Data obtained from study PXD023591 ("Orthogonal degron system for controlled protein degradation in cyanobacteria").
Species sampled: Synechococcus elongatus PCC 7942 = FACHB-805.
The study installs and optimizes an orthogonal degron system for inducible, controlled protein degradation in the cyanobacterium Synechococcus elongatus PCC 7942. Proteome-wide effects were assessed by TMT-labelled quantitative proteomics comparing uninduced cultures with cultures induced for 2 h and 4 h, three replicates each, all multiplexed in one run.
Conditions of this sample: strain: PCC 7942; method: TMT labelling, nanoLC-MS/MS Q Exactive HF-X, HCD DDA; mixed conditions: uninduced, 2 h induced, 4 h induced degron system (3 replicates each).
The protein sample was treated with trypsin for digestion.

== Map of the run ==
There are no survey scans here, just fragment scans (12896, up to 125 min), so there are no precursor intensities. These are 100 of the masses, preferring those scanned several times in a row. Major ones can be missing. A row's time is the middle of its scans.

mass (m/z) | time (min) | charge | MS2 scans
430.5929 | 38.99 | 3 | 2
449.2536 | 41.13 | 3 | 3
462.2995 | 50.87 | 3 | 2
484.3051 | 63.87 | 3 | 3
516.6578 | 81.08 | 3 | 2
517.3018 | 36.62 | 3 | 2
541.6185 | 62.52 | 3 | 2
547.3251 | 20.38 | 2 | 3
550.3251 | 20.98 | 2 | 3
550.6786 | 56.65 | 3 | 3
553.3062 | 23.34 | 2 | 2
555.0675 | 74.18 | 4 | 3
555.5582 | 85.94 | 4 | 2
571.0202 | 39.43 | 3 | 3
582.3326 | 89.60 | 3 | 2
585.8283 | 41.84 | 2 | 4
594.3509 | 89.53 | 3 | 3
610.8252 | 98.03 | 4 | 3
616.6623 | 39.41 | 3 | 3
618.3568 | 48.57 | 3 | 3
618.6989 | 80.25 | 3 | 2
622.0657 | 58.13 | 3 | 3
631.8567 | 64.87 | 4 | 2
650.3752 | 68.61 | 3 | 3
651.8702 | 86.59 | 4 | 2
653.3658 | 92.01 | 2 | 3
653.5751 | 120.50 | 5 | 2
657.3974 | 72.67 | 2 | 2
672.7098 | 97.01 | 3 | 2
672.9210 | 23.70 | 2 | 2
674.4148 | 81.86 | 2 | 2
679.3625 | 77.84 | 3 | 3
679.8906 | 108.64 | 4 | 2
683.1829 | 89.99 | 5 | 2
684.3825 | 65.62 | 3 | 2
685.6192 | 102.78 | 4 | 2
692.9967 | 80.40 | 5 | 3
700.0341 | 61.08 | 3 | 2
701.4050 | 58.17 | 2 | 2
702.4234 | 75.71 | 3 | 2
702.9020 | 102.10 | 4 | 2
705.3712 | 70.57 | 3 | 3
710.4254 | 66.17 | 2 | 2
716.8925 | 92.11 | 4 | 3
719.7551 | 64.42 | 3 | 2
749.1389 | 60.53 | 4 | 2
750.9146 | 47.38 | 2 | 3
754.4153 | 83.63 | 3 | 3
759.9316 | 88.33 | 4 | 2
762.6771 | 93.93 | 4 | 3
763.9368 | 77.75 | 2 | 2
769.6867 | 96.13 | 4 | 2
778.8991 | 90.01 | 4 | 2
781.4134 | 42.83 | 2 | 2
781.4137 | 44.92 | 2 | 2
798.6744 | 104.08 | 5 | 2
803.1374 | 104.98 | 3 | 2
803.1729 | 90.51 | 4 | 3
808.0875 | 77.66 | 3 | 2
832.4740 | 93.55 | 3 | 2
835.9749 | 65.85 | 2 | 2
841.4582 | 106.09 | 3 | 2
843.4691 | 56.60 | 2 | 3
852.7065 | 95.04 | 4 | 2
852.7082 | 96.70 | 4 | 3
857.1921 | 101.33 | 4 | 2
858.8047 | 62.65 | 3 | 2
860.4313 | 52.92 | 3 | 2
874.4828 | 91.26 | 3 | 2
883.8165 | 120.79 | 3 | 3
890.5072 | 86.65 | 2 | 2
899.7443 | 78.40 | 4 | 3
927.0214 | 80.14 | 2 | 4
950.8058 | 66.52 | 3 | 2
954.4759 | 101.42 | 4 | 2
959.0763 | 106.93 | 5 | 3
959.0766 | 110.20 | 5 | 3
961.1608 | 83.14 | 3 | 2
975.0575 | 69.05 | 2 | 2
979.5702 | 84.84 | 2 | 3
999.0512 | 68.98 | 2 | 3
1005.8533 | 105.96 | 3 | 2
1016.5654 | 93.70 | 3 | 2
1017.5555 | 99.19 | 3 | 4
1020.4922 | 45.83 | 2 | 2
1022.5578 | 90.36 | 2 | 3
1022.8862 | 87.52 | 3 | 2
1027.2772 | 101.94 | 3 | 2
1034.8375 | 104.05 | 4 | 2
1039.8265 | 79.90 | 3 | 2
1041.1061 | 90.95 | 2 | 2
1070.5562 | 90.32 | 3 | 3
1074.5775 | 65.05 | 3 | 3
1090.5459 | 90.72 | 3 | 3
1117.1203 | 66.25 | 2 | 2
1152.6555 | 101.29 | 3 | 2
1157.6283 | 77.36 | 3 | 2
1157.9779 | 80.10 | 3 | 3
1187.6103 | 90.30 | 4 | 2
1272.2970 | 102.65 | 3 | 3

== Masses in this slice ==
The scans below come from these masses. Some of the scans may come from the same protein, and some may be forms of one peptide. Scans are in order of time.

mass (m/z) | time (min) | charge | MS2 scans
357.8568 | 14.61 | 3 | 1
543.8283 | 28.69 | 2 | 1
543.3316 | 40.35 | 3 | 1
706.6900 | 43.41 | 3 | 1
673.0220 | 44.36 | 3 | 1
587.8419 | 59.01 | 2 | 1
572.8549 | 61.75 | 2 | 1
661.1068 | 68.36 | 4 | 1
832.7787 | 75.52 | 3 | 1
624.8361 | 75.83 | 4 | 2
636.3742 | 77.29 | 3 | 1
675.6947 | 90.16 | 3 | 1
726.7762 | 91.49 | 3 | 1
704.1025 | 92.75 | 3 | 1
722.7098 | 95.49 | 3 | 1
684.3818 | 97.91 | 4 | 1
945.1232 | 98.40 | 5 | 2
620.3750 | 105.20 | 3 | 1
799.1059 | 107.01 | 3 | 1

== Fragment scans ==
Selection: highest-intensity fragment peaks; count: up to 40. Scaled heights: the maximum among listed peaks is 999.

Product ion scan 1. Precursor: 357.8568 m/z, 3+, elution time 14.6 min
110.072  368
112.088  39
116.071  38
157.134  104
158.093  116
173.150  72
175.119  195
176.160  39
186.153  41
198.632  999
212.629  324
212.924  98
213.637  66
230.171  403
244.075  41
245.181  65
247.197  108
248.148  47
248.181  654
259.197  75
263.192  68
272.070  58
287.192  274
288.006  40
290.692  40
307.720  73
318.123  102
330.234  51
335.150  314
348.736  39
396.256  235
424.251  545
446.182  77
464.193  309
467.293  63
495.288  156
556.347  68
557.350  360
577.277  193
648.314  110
Peaks accounted for: 175.119 is y1 +R; 335.150 is y2 +C[Carbamidomethyl]; 464.193 is y3 +E; 577.277 is y4 +I; 648.314 is y5 +A; 287.192 is b1 +[TMT6plex]-G; 424.251 is b2 +H; 212.629 is b2++; 495.288 is b3 +A; 248.148 is b3++; 158.093 is y1-NH3; 318.123 is y2-NH3; 446.182 is y3-H2O; 259.197 is a1; 396.256 is a2; 467.293 is a3; 110.072 is Imm-H; 112.088 is Imm-R-NH3; 230.171 is tag ion
First choice: [TMT6plex]-GHAIEC[Carbamidomethyl]R, probability 0.99

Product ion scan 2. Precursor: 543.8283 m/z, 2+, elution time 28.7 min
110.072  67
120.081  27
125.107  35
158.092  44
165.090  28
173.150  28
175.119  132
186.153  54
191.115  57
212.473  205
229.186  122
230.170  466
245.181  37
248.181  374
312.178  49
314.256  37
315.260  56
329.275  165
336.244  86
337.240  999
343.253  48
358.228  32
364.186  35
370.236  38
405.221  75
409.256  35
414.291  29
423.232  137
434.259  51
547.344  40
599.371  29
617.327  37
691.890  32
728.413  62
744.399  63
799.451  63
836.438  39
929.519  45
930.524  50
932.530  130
Peaks accounted for: 175.119 is y1 +R; 744.399 is y7; 343.253 is b1 +[TMT6plex]-I; 414.291 is b2 +A; 599.371 is b4 +QG; 728.413 is b5 +E; 799.451 is b6 +A; 158.092 is y1-NH3; 364.186 is y7-NH3++; 315.260 is a1; 230.170 is tag ion
First choice: [TMT6plex]-IAQGEALR, probability 0.90

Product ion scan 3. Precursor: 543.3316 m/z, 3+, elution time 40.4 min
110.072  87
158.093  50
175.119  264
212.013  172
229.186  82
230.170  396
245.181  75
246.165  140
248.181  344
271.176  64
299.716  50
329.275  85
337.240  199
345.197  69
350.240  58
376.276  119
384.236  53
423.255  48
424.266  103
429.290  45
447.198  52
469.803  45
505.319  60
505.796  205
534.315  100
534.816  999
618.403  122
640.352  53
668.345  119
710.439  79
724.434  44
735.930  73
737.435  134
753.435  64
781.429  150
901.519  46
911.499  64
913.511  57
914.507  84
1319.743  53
Peaks accounted for: 376.276 is y1 +K[TMT6plex]; 505.319 is y2 +E; 618.403 is y3 +L; 901.519 is y6 +PAD; 299.716 is b3++ +[TMT6plex]-LVR; 505.796 is b7++; 710.439 is b4-NH3; 230.170 is tag ion
First choice: [TMT6plex]-LVREPADLEK[TMT6plex], probability 0.90

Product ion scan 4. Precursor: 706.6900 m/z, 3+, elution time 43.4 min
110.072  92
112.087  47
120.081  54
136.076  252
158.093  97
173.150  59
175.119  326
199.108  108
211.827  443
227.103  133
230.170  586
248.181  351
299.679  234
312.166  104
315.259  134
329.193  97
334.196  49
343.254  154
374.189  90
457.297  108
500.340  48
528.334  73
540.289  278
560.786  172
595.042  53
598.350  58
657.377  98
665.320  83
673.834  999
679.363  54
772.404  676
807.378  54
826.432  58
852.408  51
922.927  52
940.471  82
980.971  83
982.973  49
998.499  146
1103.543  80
Peaks accounted for: 175.119 is y1 +R; 329.193 is y3 +PG; 540.289 is y5 +PN; 560.786 is y9++; 673.834 is y11++ +PE; 343.254 is b1 +[TMT6plex]-I; 457.297 is b2 +N; 528.334 is b3 +A; 657.377 is b4 +E; 772.404 is b5 +D; 998.499 is b7 +PE; 158.093 is y1-NH3; 312.166 is y3-NH3; 679.363 is y6-NH3; 826.432 is y7-NH3; 940.471 is y8-NH3; 1103.543 is y9-NH3; 665.320 is y11-NH3++; 315.259 is a1; 500.340 is a3; 199.108 is int. PE-CO; 227.103 is int. PE; 807.378 is int. PEYNFR; 112.087 is Imm-R-NH3; 120.081 is Imm-F; 136.076 is Imm-Y; 230.170 is tag ion
First choice: [TMT6plex]-INAEDPEYNFRPNPGR, probability 0.99

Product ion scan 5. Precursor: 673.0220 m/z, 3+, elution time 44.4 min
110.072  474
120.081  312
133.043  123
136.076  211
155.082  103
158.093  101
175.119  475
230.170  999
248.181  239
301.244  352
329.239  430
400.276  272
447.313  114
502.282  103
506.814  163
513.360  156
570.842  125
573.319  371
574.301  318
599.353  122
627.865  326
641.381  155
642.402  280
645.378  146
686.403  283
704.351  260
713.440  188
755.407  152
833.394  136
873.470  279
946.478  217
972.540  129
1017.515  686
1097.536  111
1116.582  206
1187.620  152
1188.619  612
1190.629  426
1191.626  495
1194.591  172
Peaks accounted for: 175.119 is y1 +R; 1097.536 is y10; 1194.591 is y11 +P; 502.282 is b3 +[TMT6plex]-NAS; 573.319 is b4 +A; 686.403 is b5 +I; 158.093 is y1-NH3; 110.072 is Imm-H; 120.081 is Imm-F; 136.076 is Imm-Y; 230.170 is tag ion
First choice: [TMT6plex]-NASAIHPGYGFLAENAR, probability 0.90
Likely co-fragmented peptide: [TMT6plex]-VALEAC[Carbamidomethyl]VQAR, 2+, precursor 673.38. Ions: 400.276 is b2; 513.360 is b3; 642.402 is b4; 704.351 is y6; 713.440 is b5; 833.394 is y7; 873.470 is b6; 946.478 is y8; 972.540 is b7; 1017.515 is y9

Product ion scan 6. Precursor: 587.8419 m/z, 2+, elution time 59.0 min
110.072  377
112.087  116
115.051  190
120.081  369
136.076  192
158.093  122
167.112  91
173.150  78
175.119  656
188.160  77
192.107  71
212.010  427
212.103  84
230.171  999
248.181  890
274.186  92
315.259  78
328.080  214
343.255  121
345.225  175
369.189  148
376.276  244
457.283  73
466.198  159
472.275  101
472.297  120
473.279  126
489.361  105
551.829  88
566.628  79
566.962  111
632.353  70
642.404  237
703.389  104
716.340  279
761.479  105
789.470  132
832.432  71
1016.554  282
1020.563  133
Peaks accounted for: 175.119 is y1 +R; 703.389 is y6; 832.432 is y7 +E; 343.255 is b1 +[TMT6plex]-L; 472.297 is b2 +E; 642.404 is b4 +LG; 789.470 is b5 +F; 158.093 is y1-NH3; 369.189 is y3-NH3; 315.259 is a1; 761.479 is a5; 112.087 is Imm-R-NH3; 120.081 is Imm-F; 230.171 is tag ion
First choice: [TMT6plex]-LELGFPNR, probability 0.99

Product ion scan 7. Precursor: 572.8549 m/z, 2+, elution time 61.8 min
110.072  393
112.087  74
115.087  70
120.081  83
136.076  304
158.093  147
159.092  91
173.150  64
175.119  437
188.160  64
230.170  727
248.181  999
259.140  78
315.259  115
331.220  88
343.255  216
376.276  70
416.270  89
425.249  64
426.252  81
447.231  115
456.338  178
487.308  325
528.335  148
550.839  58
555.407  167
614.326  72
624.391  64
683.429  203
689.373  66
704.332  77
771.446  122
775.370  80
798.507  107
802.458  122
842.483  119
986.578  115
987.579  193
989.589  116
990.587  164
Peaks accounted for: 175.119 is y1 +R; 689.373 is y6; 802.458 is y7 +I; 343.255 is b1 +[TMT6plex]-L; 456.338 is b2 +I; 555.407 is b3 +V; 798.507 is b5 +WG; 158.093 is y1-NH3; 259.140 is y2-NH3; 315.259 is a1; 112.087 is Imm-R-NH3; 159.092 is Imm-W; 230.170 is tag ion
First choice: [TMT6plex]-LIVWGATR, probability 0.99

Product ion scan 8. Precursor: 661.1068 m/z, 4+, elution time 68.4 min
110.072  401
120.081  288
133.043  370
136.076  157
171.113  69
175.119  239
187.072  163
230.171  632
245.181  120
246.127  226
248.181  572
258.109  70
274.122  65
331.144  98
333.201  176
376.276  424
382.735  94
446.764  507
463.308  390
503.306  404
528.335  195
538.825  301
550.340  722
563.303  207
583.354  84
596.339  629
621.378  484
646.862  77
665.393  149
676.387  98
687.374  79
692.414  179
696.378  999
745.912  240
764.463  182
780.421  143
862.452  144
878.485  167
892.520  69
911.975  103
Peaks accounted for: 376.276 is y1 +K[TMT6plex]; 463.308 is y2 +S; 550.340 is y3 +S; 621.378 is y4 +A; 692.414 is y5 +A; 878.485 is y7 +GE; 528.335 is b3 +[TMT6plex]-NAL; 665.393 is b4 +H; 333.201 is b4++; 764.463 is b5 +V; 382.735 is b5++; 892.520 is b6 +Q; 446.764 is b6++; 503.306 is b7++ +L; 538.825 is b8++ +A; 596.339 is b9++ +D; 696.378 is b11++ +EA; 745.912 is b12++ +V; 687.374 is b11-H2O++; 171.113 is int. AV; 187.072 is int. AD; 246.127 is int. C[Carbamidomethyl]I-CO; 258.109 is int. GEA; 274.122 is int. C[Carbamidomethyl]I; 331.144 is int. AVC[Carbamidomethyl]; 110.072 is Imm-H; 133.043 is Imm-C(cam); 230.171 is tag ion
First choice: [TMT6plex]-NALHVQLADEAVC[Carbamidomethyl]IGEAASSK[TMT6plex], probability 0.99

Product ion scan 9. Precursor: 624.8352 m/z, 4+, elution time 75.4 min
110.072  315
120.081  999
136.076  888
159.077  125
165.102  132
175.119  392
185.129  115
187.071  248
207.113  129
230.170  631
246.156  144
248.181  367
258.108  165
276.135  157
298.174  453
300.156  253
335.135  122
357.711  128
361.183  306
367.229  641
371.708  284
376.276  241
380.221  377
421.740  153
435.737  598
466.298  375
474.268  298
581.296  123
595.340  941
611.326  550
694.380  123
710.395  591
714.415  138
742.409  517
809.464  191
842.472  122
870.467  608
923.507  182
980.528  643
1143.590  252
Peaks accounted for: 175.119 is y1 +R; 361.183 is y3 +GE; 474.268 is y4 +L; 611.326 is y5 +H; 710.395 is y6 +V; 809.464 is y7 +V; 923.507 is y8 +N; 980.528 is y9 +G; 1143.590 is y10 +Y; 367.229 is b1 +[TMT6plex]-H; 466.298 is b2 +V; 595.340 is b3 +E; 298.174 is b3++; 742.409 is b4 +F; 371.708 is b4++; 870.467 is b5 +Q; 435.737 is b5++; 714.415 is a4; 842.472 is a5; 159.077 is int. AD-CO; 185.129 is int. LA; 187.071 is int. AD; 258.108 is int. ADA; 276.135 is int. FQ; 300.156 is int. LAD; 335.135 is int. YGN; 110.072 is Imm-H; 120.081 is Imm-F; 136.076 is Imm-Y; 230.170 is tag ion
First choice: [TMT6plex]-HVEFQILADAYGNVVHLGER, probability 0.99

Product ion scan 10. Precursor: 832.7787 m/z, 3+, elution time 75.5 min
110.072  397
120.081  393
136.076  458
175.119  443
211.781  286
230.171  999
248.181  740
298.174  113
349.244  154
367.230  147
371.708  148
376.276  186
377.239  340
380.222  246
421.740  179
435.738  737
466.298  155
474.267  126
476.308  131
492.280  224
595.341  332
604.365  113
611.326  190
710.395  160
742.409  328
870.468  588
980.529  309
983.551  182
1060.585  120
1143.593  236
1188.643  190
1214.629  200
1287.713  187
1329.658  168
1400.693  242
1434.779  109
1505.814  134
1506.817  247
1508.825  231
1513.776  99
The same neutral mass as scan 9, in a different charge state and at about the same time. Shared peaks include that scan's b5, b5++, y1, y4, y5, y6, y9 and y10.
Peaks accounted for: 175.119 is y1 +R; 474.267 is y4 +LGE; 611.326 is y5 +H; 710.395 is y6 +V; 980.529 is y9 +GNV; 1143.593 is y10 +Y; 1214.629 is y11 +A; 1329.658 is y12 +D; 1400.693 is y13 +A; 1513.776 is y14 +L; 367.230 is b1 +[TMT6plex]-H; 466.298 is b2 +V; 595.341 is b3 +E; 298.174 is b3++; 742.409 is b4 +F; 371.708 is b4++; 870.468 is b5 +Q; 435.738 is b5++; 983.551 is b6 +I; 492.280 is b6++; 110.072 is Imm-H; 120.081 is Imm-F; 136.076 is Imm-Y; 230.171 is tag ion
First choice: [TMT6plex]-HVEFQILADAYGNVVHLGER, probability 0.99

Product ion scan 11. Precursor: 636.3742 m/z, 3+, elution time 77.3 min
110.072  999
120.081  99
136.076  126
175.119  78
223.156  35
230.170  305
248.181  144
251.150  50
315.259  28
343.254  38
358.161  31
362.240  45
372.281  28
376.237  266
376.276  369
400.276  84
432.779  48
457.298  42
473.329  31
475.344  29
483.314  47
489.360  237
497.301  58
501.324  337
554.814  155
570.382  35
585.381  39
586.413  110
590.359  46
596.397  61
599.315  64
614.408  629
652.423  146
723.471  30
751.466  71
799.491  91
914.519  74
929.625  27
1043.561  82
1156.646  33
Peaks accounted for: 376.276 is y1 +K[TMT6plex]; 489.360 is y2 +L; 652.423 is y3 +Y; 799.491 is y4 +F; 914.519 is y5 +D; 1043.561 is y6 +E; 1156.646 is y7 +L; 400.276 is b2 +[TMT6plex]-GL; 501.324 is b3 +T; 614.408 is b4 +L; 751.466 is b5 +H; 376.237 is b5++; 432.779 is b6++ +L; 497.301 is b7++ +E; 554.814 is b8++ +D; 483.314 is b3-H2O; 596.397 is b4-H2O; 372.281 is a2; 473.329 is a3; 586.413 is a4; 723.471 is a5; 223.156 is int. LH-CO; 251.150 is int. LH; 358.161 is int. LED; 110.072 is Imm-H; 120.081 is Imm-F; 136.076 is Imm-Y; 230.170 is tag ion
First choice: [TMT6plex]-GLTLHLEDFYLK[TMT6plex], probability 0.99

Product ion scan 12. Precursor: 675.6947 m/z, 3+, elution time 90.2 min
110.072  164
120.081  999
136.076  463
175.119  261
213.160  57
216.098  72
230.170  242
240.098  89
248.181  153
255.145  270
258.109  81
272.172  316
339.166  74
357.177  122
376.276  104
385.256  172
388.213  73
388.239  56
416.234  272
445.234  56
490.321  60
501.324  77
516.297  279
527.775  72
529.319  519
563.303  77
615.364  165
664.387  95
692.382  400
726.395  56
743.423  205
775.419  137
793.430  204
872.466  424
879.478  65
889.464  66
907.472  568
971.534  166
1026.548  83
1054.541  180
Peaks accounted for: 175.119 is y1 +R; 272.172 is y2 +P; 385.256 is y3 +L; 516.297 is y4 +M; 615.364 is y5 +V; 743.423 is y6 +Q; 872.466 is y7 +E; 971.534 is y8 +V; 416.234 is b2 +[TMT6plex]-GE; 529.319 is b3 +L; 692.382 is b4 +Y; 793.430 is b5 +T; 907.472 is b6 +N; 1054.541 is b7 +F; 255.145 is y2-NH3; 726.395 is y6-NH3; 775.419 is b5-H2O; 889.464 is b6-H2O; 388.239 is a2; 501.324 is a3; 664.387 is a4; 879.478 is a6; 1026.548 is a7; 216.098 is int. TN; 240.098 is int. EQ-H2O; 258.109 is int. EQ; 339.166 is int. VEQ-H2O; 357.177 is int. VEQ; 120.081 is Imm-F; 136.076 is Imm-Y; 230.170 is tag ion
First choice: [TMT6plex]-GELYTNFVEQVMLPR, probability 0.99

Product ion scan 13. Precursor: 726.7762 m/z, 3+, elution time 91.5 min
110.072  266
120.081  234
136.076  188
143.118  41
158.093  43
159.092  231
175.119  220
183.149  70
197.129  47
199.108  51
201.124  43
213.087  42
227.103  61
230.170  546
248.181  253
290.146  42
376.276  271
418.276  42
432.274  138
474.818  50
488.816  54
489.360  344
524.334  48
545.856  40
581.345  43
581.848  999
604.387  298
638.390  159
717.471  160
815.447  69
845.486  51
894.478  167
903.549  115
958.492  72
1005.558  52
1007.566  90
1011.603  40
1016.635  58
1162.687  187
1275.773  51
Peaks accounted for: 376.276 is y1 +K[TMT6plex]; 489.360 is y2 +L; 604.387 is y3 +D; 717.471 is y4 +I; 903.549 is y5 +W; 1016.635 is y6 +I; 432.274 is b3++ +[TMT6plex]-FK[TMT6plex]E; 488.816 is b4++ +L; 524.334 is b5++ +A; 1162.687 is b6 +D; 581.848 is b6++; 1275.773 is b7 +I; 638.390 is b7++; 845.486 is b10++ +WID; 120.081 is Imm-F; 159.092 is Imm-W; 230.170 is tag ion
First choice: [TMT6plex]-FK[TMT6plex]ELADIWIDLK[TMT6plex], probability 0.99

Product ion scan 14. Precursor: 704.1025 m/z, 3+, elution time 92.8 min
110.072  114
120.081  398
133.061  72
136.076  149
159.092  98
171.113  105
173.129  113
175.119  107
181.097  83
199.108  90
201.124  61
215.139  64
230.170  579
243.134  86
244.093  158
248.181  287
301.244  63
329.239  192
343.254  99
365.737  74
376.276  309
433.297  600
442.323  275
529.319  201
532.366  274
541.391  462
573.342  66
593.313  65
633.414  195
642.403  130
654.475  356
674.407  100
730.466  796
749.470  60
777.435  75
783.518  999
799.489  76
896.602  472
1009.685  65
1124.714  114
Peaks accounted for: 376.276 is y1 +K[TMT6plex]; 433.297 is y2 +G; 532.366 is y3 +V; 633.414 is y4 +T; 730.466 is y5 +P; 365.737 is y5++; 329.239 is b1 +[TMT6plex]-V; 442.323 is b2 +L; 541.391 is b3 +V; 654.475 is b4 +L; 783.518 is b5 +E; 896.602 is b6 +L; 1009.685 is b7 +I; 1124.714 is b8 +D; 301.244 is a1; 171.113 is int. PT-CO; 173.129 is int. TV-CO; 181.097 is int. PT-H2O; 199.108 is int. PT; 201.124 is int. TV; 215.139 is int. LE-CO; 243.134 is int. LE; 244.093 is int. DQ; 230.170 is tag ion
First choice: [TMT6plex]-VLVLELIDQQPTVGK[TMT6plex], probability 0.99

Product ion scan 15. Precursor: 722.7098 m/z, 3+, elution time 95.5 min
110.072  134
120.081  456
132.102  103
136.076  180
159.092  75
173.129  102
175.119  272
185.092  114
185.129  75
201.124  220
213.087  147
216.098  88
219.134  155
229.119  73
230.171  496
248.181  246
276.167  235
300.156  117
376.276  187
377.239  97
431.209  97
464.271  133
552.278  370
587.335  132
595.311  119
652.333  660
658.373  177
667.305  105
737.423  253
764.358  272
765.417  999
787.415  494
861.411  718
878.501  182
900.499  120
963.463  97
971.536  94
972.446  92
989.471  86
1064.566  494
Peaks accounted for: 175.119 is y1 +R; 276.167 is y2 +T; 552.278 is y4 +FE; 667.305 is y5 +D; 764.358 is y6 +P; 861.411 is y7 +P; 431.209 is y7++; 989.471 is y8 +Q; 377.239 is b1 +[TMT6plex]-F; 464.271 is b2 +S; 595.311 is b3 +M; 652.333 is b4 +G; 765.417 is b5 +L; 878.501 is b6 +I; 1064.566 is b8 +AD; 972.446 is y8-NH3; 737.423 is a5; 185.092 is int. PD-CO; 185.129 is int. IA; 201.124 is int. DI-CO; 213.087 is int. PD; 229.119 is int. DI; 300.156 is int. IAD; 120.081 is Imm-F; 230.171 is tag ion
First choice: [TMT6plex]-FSMGLIADIQPPDFETR, probability 0.99

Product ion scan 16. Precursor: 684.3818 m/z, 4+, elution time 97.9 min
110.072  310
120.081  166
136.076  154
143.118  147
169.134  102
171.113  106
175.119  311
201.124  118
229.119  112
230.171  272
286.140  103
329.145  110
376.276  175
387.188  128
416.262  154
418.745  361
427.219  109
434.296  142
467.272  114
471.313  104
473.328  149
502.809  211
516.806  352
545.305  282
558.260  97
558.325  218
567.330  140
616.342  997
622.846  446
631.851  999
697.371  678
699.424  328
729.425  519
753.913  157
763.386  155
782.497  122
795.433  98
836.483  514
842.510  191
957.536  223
Peaks accounted for: 175.119 is y1 +R; 416.262 is y3 +QI; 545.305 is y4 +E; 616.342 is y5 +A; 729.425 is y6 +I; 842.510 is y7 +L; 957.536 is y8 +D; 471.313 is b2 +[TMT6plex]-IQ; 699.424 is b4 +VE; 836.483 is b5 +H; 418.745 is b5++; 467.272 is b6++ +P; 516.806 is b7++ +V; 567.330 is b8++ +T; 631.851 is b9++ +E; 697.371 is b10++ +M; 753.913 is b11++ +I; 558.325 is b8-H2O++; 622.846 is b9-H2O++; 795.433 is b12-H2O++; 143.118 is int. GL-CO; 171.113 is int. GL; 201.124 is int. VT; 229.119 is int. VE; 286.140 is int. GLD; 329.145 is int. AEQ; 387.188 is int. TGLD; 427.219 is int. PVTE; 558.260 is int. PVTEM; 110.072 is Imm-H; 230.171 is tag ion
First choice: [TMT6plex]-IQVEHPVTEMITGLDLIAEQIR, probability 0.99

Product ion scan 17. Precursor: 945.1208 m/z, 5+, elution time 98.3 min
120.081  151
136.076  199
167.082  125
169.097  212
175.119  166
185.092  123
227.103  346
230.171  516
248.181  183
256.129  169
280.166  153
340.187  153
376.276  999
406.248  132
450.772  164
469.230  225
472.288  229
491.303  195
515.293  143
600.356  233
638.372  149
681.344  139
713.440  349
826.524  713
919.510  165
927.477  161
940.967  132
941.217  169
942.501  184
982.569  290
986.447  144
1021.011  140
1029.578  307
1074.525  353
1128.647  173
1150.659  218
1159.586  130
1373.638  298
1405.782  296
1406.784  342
Peaks accounted for: 175.119 is y1 +R; 1128.647 is y10; 1021.011 is y17++; 406.248 is b5++; 1150.659 is b8-H2O; 120.081 is Imm-F; 136.076 is Imm-Y; 230.171 is tag ion
First choice: [TMT6plex]-IRNTPM[Oxidation]PLAYSVHLK[TMT6plex]QLMLIYC[Carbamidomethyl]FTMPLQLVGSLGWR, probability 0.25; else [TMT6plex]-IRNTPMPLAYSVHLK[TMT6plex]QLMLIYC[Carbamidomethyl]FTM[Oxidation]PLQLVGSLGWR, probability 0.15; else [TMT6plex]-IRNTPMPLAYSVHLK[TMT6plex]QLM[Oxidation]LIYC[Carbamidomethyl]FTMPLQLVGSLGWR, probability 0.15; else [TMT6plex]-QSILSAAEVLQQAAVASDRTPESGPAVLPSIPASPAPSNVIPLSR, probability 0.15; else something else, probability 0.30

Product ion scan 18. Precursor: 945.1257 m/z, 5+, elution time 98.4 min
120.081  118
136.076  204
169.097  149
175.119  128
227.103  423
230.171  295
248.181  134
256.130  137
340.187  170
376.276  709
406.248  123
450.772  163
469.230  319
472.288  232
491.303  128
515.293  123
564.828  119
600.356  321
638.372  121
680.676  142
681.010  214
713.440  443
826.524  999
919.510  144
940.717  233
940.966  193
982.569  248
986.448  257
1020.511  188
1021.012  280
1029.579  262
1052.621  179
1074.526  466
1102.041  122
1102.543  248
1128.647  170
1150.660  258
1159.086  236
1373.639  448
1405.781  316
Peaks accounted for: 175.119 is y1 +R; 472.288 is y4 +PLS; 982.569 is y9; 1150.660 is y11 +PA; 1405.781 is y14 +PAS; 1029.579 is b8; 1128.647 is b9 +V; 230.171 is tag ion
First choice: [TMT6plex]-QSILSAAEVLQQAAVASDRTPESGPAVLPSIPASPAPSNVIPLSR, probability 0.20; else [TMT6plex]-IRNTPM[Oxidation]PLAYSVHLK[TMT6plex]QLMLIYC[Carbamidomethyl]FTMPLQLVGSLGWR, probability 0.20; else [TMT6plex]-IRNTPMPLAYSVHLK[TMT6plex]QLM[Oxidation]LIYC[Carbamidomethyl]FTMPLQLVGSLGWR, probability 0.10; else [TMT6plex]-IRNTPMPLAYSVHLK[TMT6plex]QLMLIYC[Carbamidomethyl]FTM[Oxidation]PLQLVGSLGWR, probability 0.10; else something else, probability 0.40

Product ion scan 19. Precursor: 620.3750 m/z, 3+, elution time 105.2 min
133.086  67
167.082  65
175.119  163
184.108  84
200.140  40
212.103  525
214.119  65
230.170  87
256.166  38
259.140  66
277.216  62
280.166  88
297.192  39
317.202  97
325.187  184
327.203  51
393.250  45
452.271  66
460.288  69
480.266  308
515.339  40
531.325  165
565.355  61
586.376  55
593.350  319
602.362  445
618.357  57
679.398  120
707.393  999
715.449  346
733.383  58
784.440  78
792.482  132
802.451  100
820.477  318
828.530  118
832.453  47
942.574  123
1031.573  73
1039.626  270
Peaks accounted for: 175.119 is y1 +R; 460.288 is y4 +ALT; 531.325 is y5 +A; 602.362 is y6 +A; 715.449 is y7 +I; 828.530 is y8 +I; 942.574 is y9 +N; 1039.626 is y10 +P; 317.202 is b1 +[TMT6plex]-S; 480.266 is b2 +Y; 593.350 is b3 +L; 707.393 is b4 +N; 820.477 is b5 +I; 1031.573 is b7 +PN; 259.140 is y2-NH3; 452.271 is a2; 565.355 is a3; 679.398 is a4; 792.482 is a5; 184.108 is int. PN-CO; 212.103 is int. PN; 214.119 is int. AAA; 256.166 is int. IAA; 325.187 is int. NIP; 327.203 is int. IAAA; 230.170 is tag ion
First choice: [TMT6plex]-SYLNIPNIIAAALTR, probability 0.99

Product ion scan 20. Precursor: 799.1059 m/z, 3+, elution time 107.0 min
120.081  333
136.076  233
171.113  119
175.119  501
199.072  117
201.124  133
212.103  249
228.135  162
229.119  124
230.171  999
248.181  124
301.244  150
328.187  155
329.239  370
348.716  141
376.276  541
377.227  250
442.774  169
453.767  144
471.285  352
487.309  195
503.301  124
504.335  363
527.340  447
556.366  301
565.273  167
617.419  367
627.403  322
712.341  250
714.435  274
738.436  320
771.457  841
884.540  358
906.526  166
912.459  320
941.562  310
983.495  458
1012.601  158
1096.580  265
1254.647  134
Peaks accounted for: 175.119 is y1 +R; 565.273 is y4 +FQD; 712.341 is y5 +F; 912.459 is y7 +SL; 983.495 is y8 +A; 1096.580 is y9 +I; 1254.647 is y11 +SA; 329.239 is b1 +[TMT6plex]-V; 556.366 is b4 +GGL; 627.403 is b5 +A; 714.435 is b6 +S; 771.457 is b7 +G; 884.540 is b8 +L; 941.562 is b9 +G; 1012.601 is b10 +A; 301.244 is a1; 171.113 is int. GL; 201.124 is int. SL; 228.135 is int. GGL; 120.081 is Imm-F; 230.171 is tag ion
First choice: [TMT6plex]-VGGLASGLGAESAIASLFFQDR, probability 0.90

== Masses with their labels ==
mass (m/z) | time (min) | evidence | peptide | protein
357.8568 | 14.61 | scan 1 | [TMT6plex]-GHAIEC[Carbamidomethyl]R | accC
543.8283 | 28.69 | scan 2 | [TMT6plex]-IAQGEALR | accC
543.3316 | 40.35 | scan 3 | [TMT6plex]-LVREPADLEK[TMT6plex] | accC
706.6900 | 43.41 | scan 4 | [TMT6plex]-INAEDPEYNFRPNPGR | accC
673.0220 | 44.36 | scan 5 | [TMT6plex]-NASAIHPGYGFLAENAR | accC
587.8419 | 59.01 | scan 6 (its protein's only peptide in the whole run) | [TMT6plex]-LELGFPNR | MoxR protein-like (Q31M10) (rests on one peptide)
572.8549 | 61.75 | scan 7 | [TMT6plex]-LIVWGATR | accC
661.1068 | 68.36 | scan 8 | [TMT6plex]-NALHVQLADEAVC[Carbamidomethyl]IGEAASSK[TMT6plex] | accC
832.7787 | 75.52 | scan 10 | [TMT6plex]-HVEFQILADAYGNVVHLGER | accC
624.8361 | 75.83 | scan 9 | [TMT6plex]-HVEFQILADAYGNVVHLGER | accC
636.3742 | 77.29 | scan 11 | [TMT6plex]-GLTLHLEDFYLK[TMT6plex] | protein O-GlcNAc transferase (Q31S86)
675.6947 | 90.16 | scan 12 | [TMT6plex]-GELYTNFVEQVMLPR | accC
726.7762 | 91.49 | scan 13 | [TMT6plex]-FK[TMT6plex]ELADIWIDLK[TMT6plex] | protein O-GlcNAc transferase (Q31S86)
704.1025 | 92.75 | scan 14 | [TMT6plex]-VLVLELIDQQPTVGK[TMT6plex] | protein O-GlcNAc transferase (Q31S86)
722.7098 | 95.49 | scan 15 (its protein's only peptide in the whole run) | [TMT6plex]-FSMGLIADIQPPDFETR | dnaA (rests on one peptide)
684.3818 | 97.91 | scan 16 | [TMT6plex]-IQVEHPVTEMITGLDLIAEQIR | accC
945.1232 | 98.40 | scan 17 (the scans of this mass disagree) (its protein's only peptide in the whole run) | [TMT6plex]-IRNTPM[Oxidation]PLAYSVHLK[TMT6plex]QLMLIYC[Carbamidomethyl]FTMPLQLVGSLGWR (only a guess) | Uncharacterized protein (Q31QN2), if the peptide is right (rests on one peptide)
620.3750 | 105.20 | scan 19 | [TMT6plex]-SYLNIPNIIAAALTR | accC
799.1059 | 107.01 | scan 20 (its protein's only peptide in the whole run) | [TMT6plex]-VGGLASGLGAESAIASLFFQDR | FIST C-domain domain-containing protein (Q31RC7) (rests on one peptide)

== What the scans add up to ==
- Scans 1, 2, 3, 4, 5, 7, 8, 9, 10, 12, 16 and 19: 11 peptides of Biotin carboxylase (accC, Q54755). These scans cover residues 39-91, 171-180, 209-228, 294-323, 333-355, 390-397 and 435-449 of its 453 residues.
- Scans 11, 13 and 14: 3 peptides of protein O-GlcNAc transferase (Synpcc7942_0051, Q31S86). These scans cover residues 166-180, 315-326 and 608-619 of its 633 residues.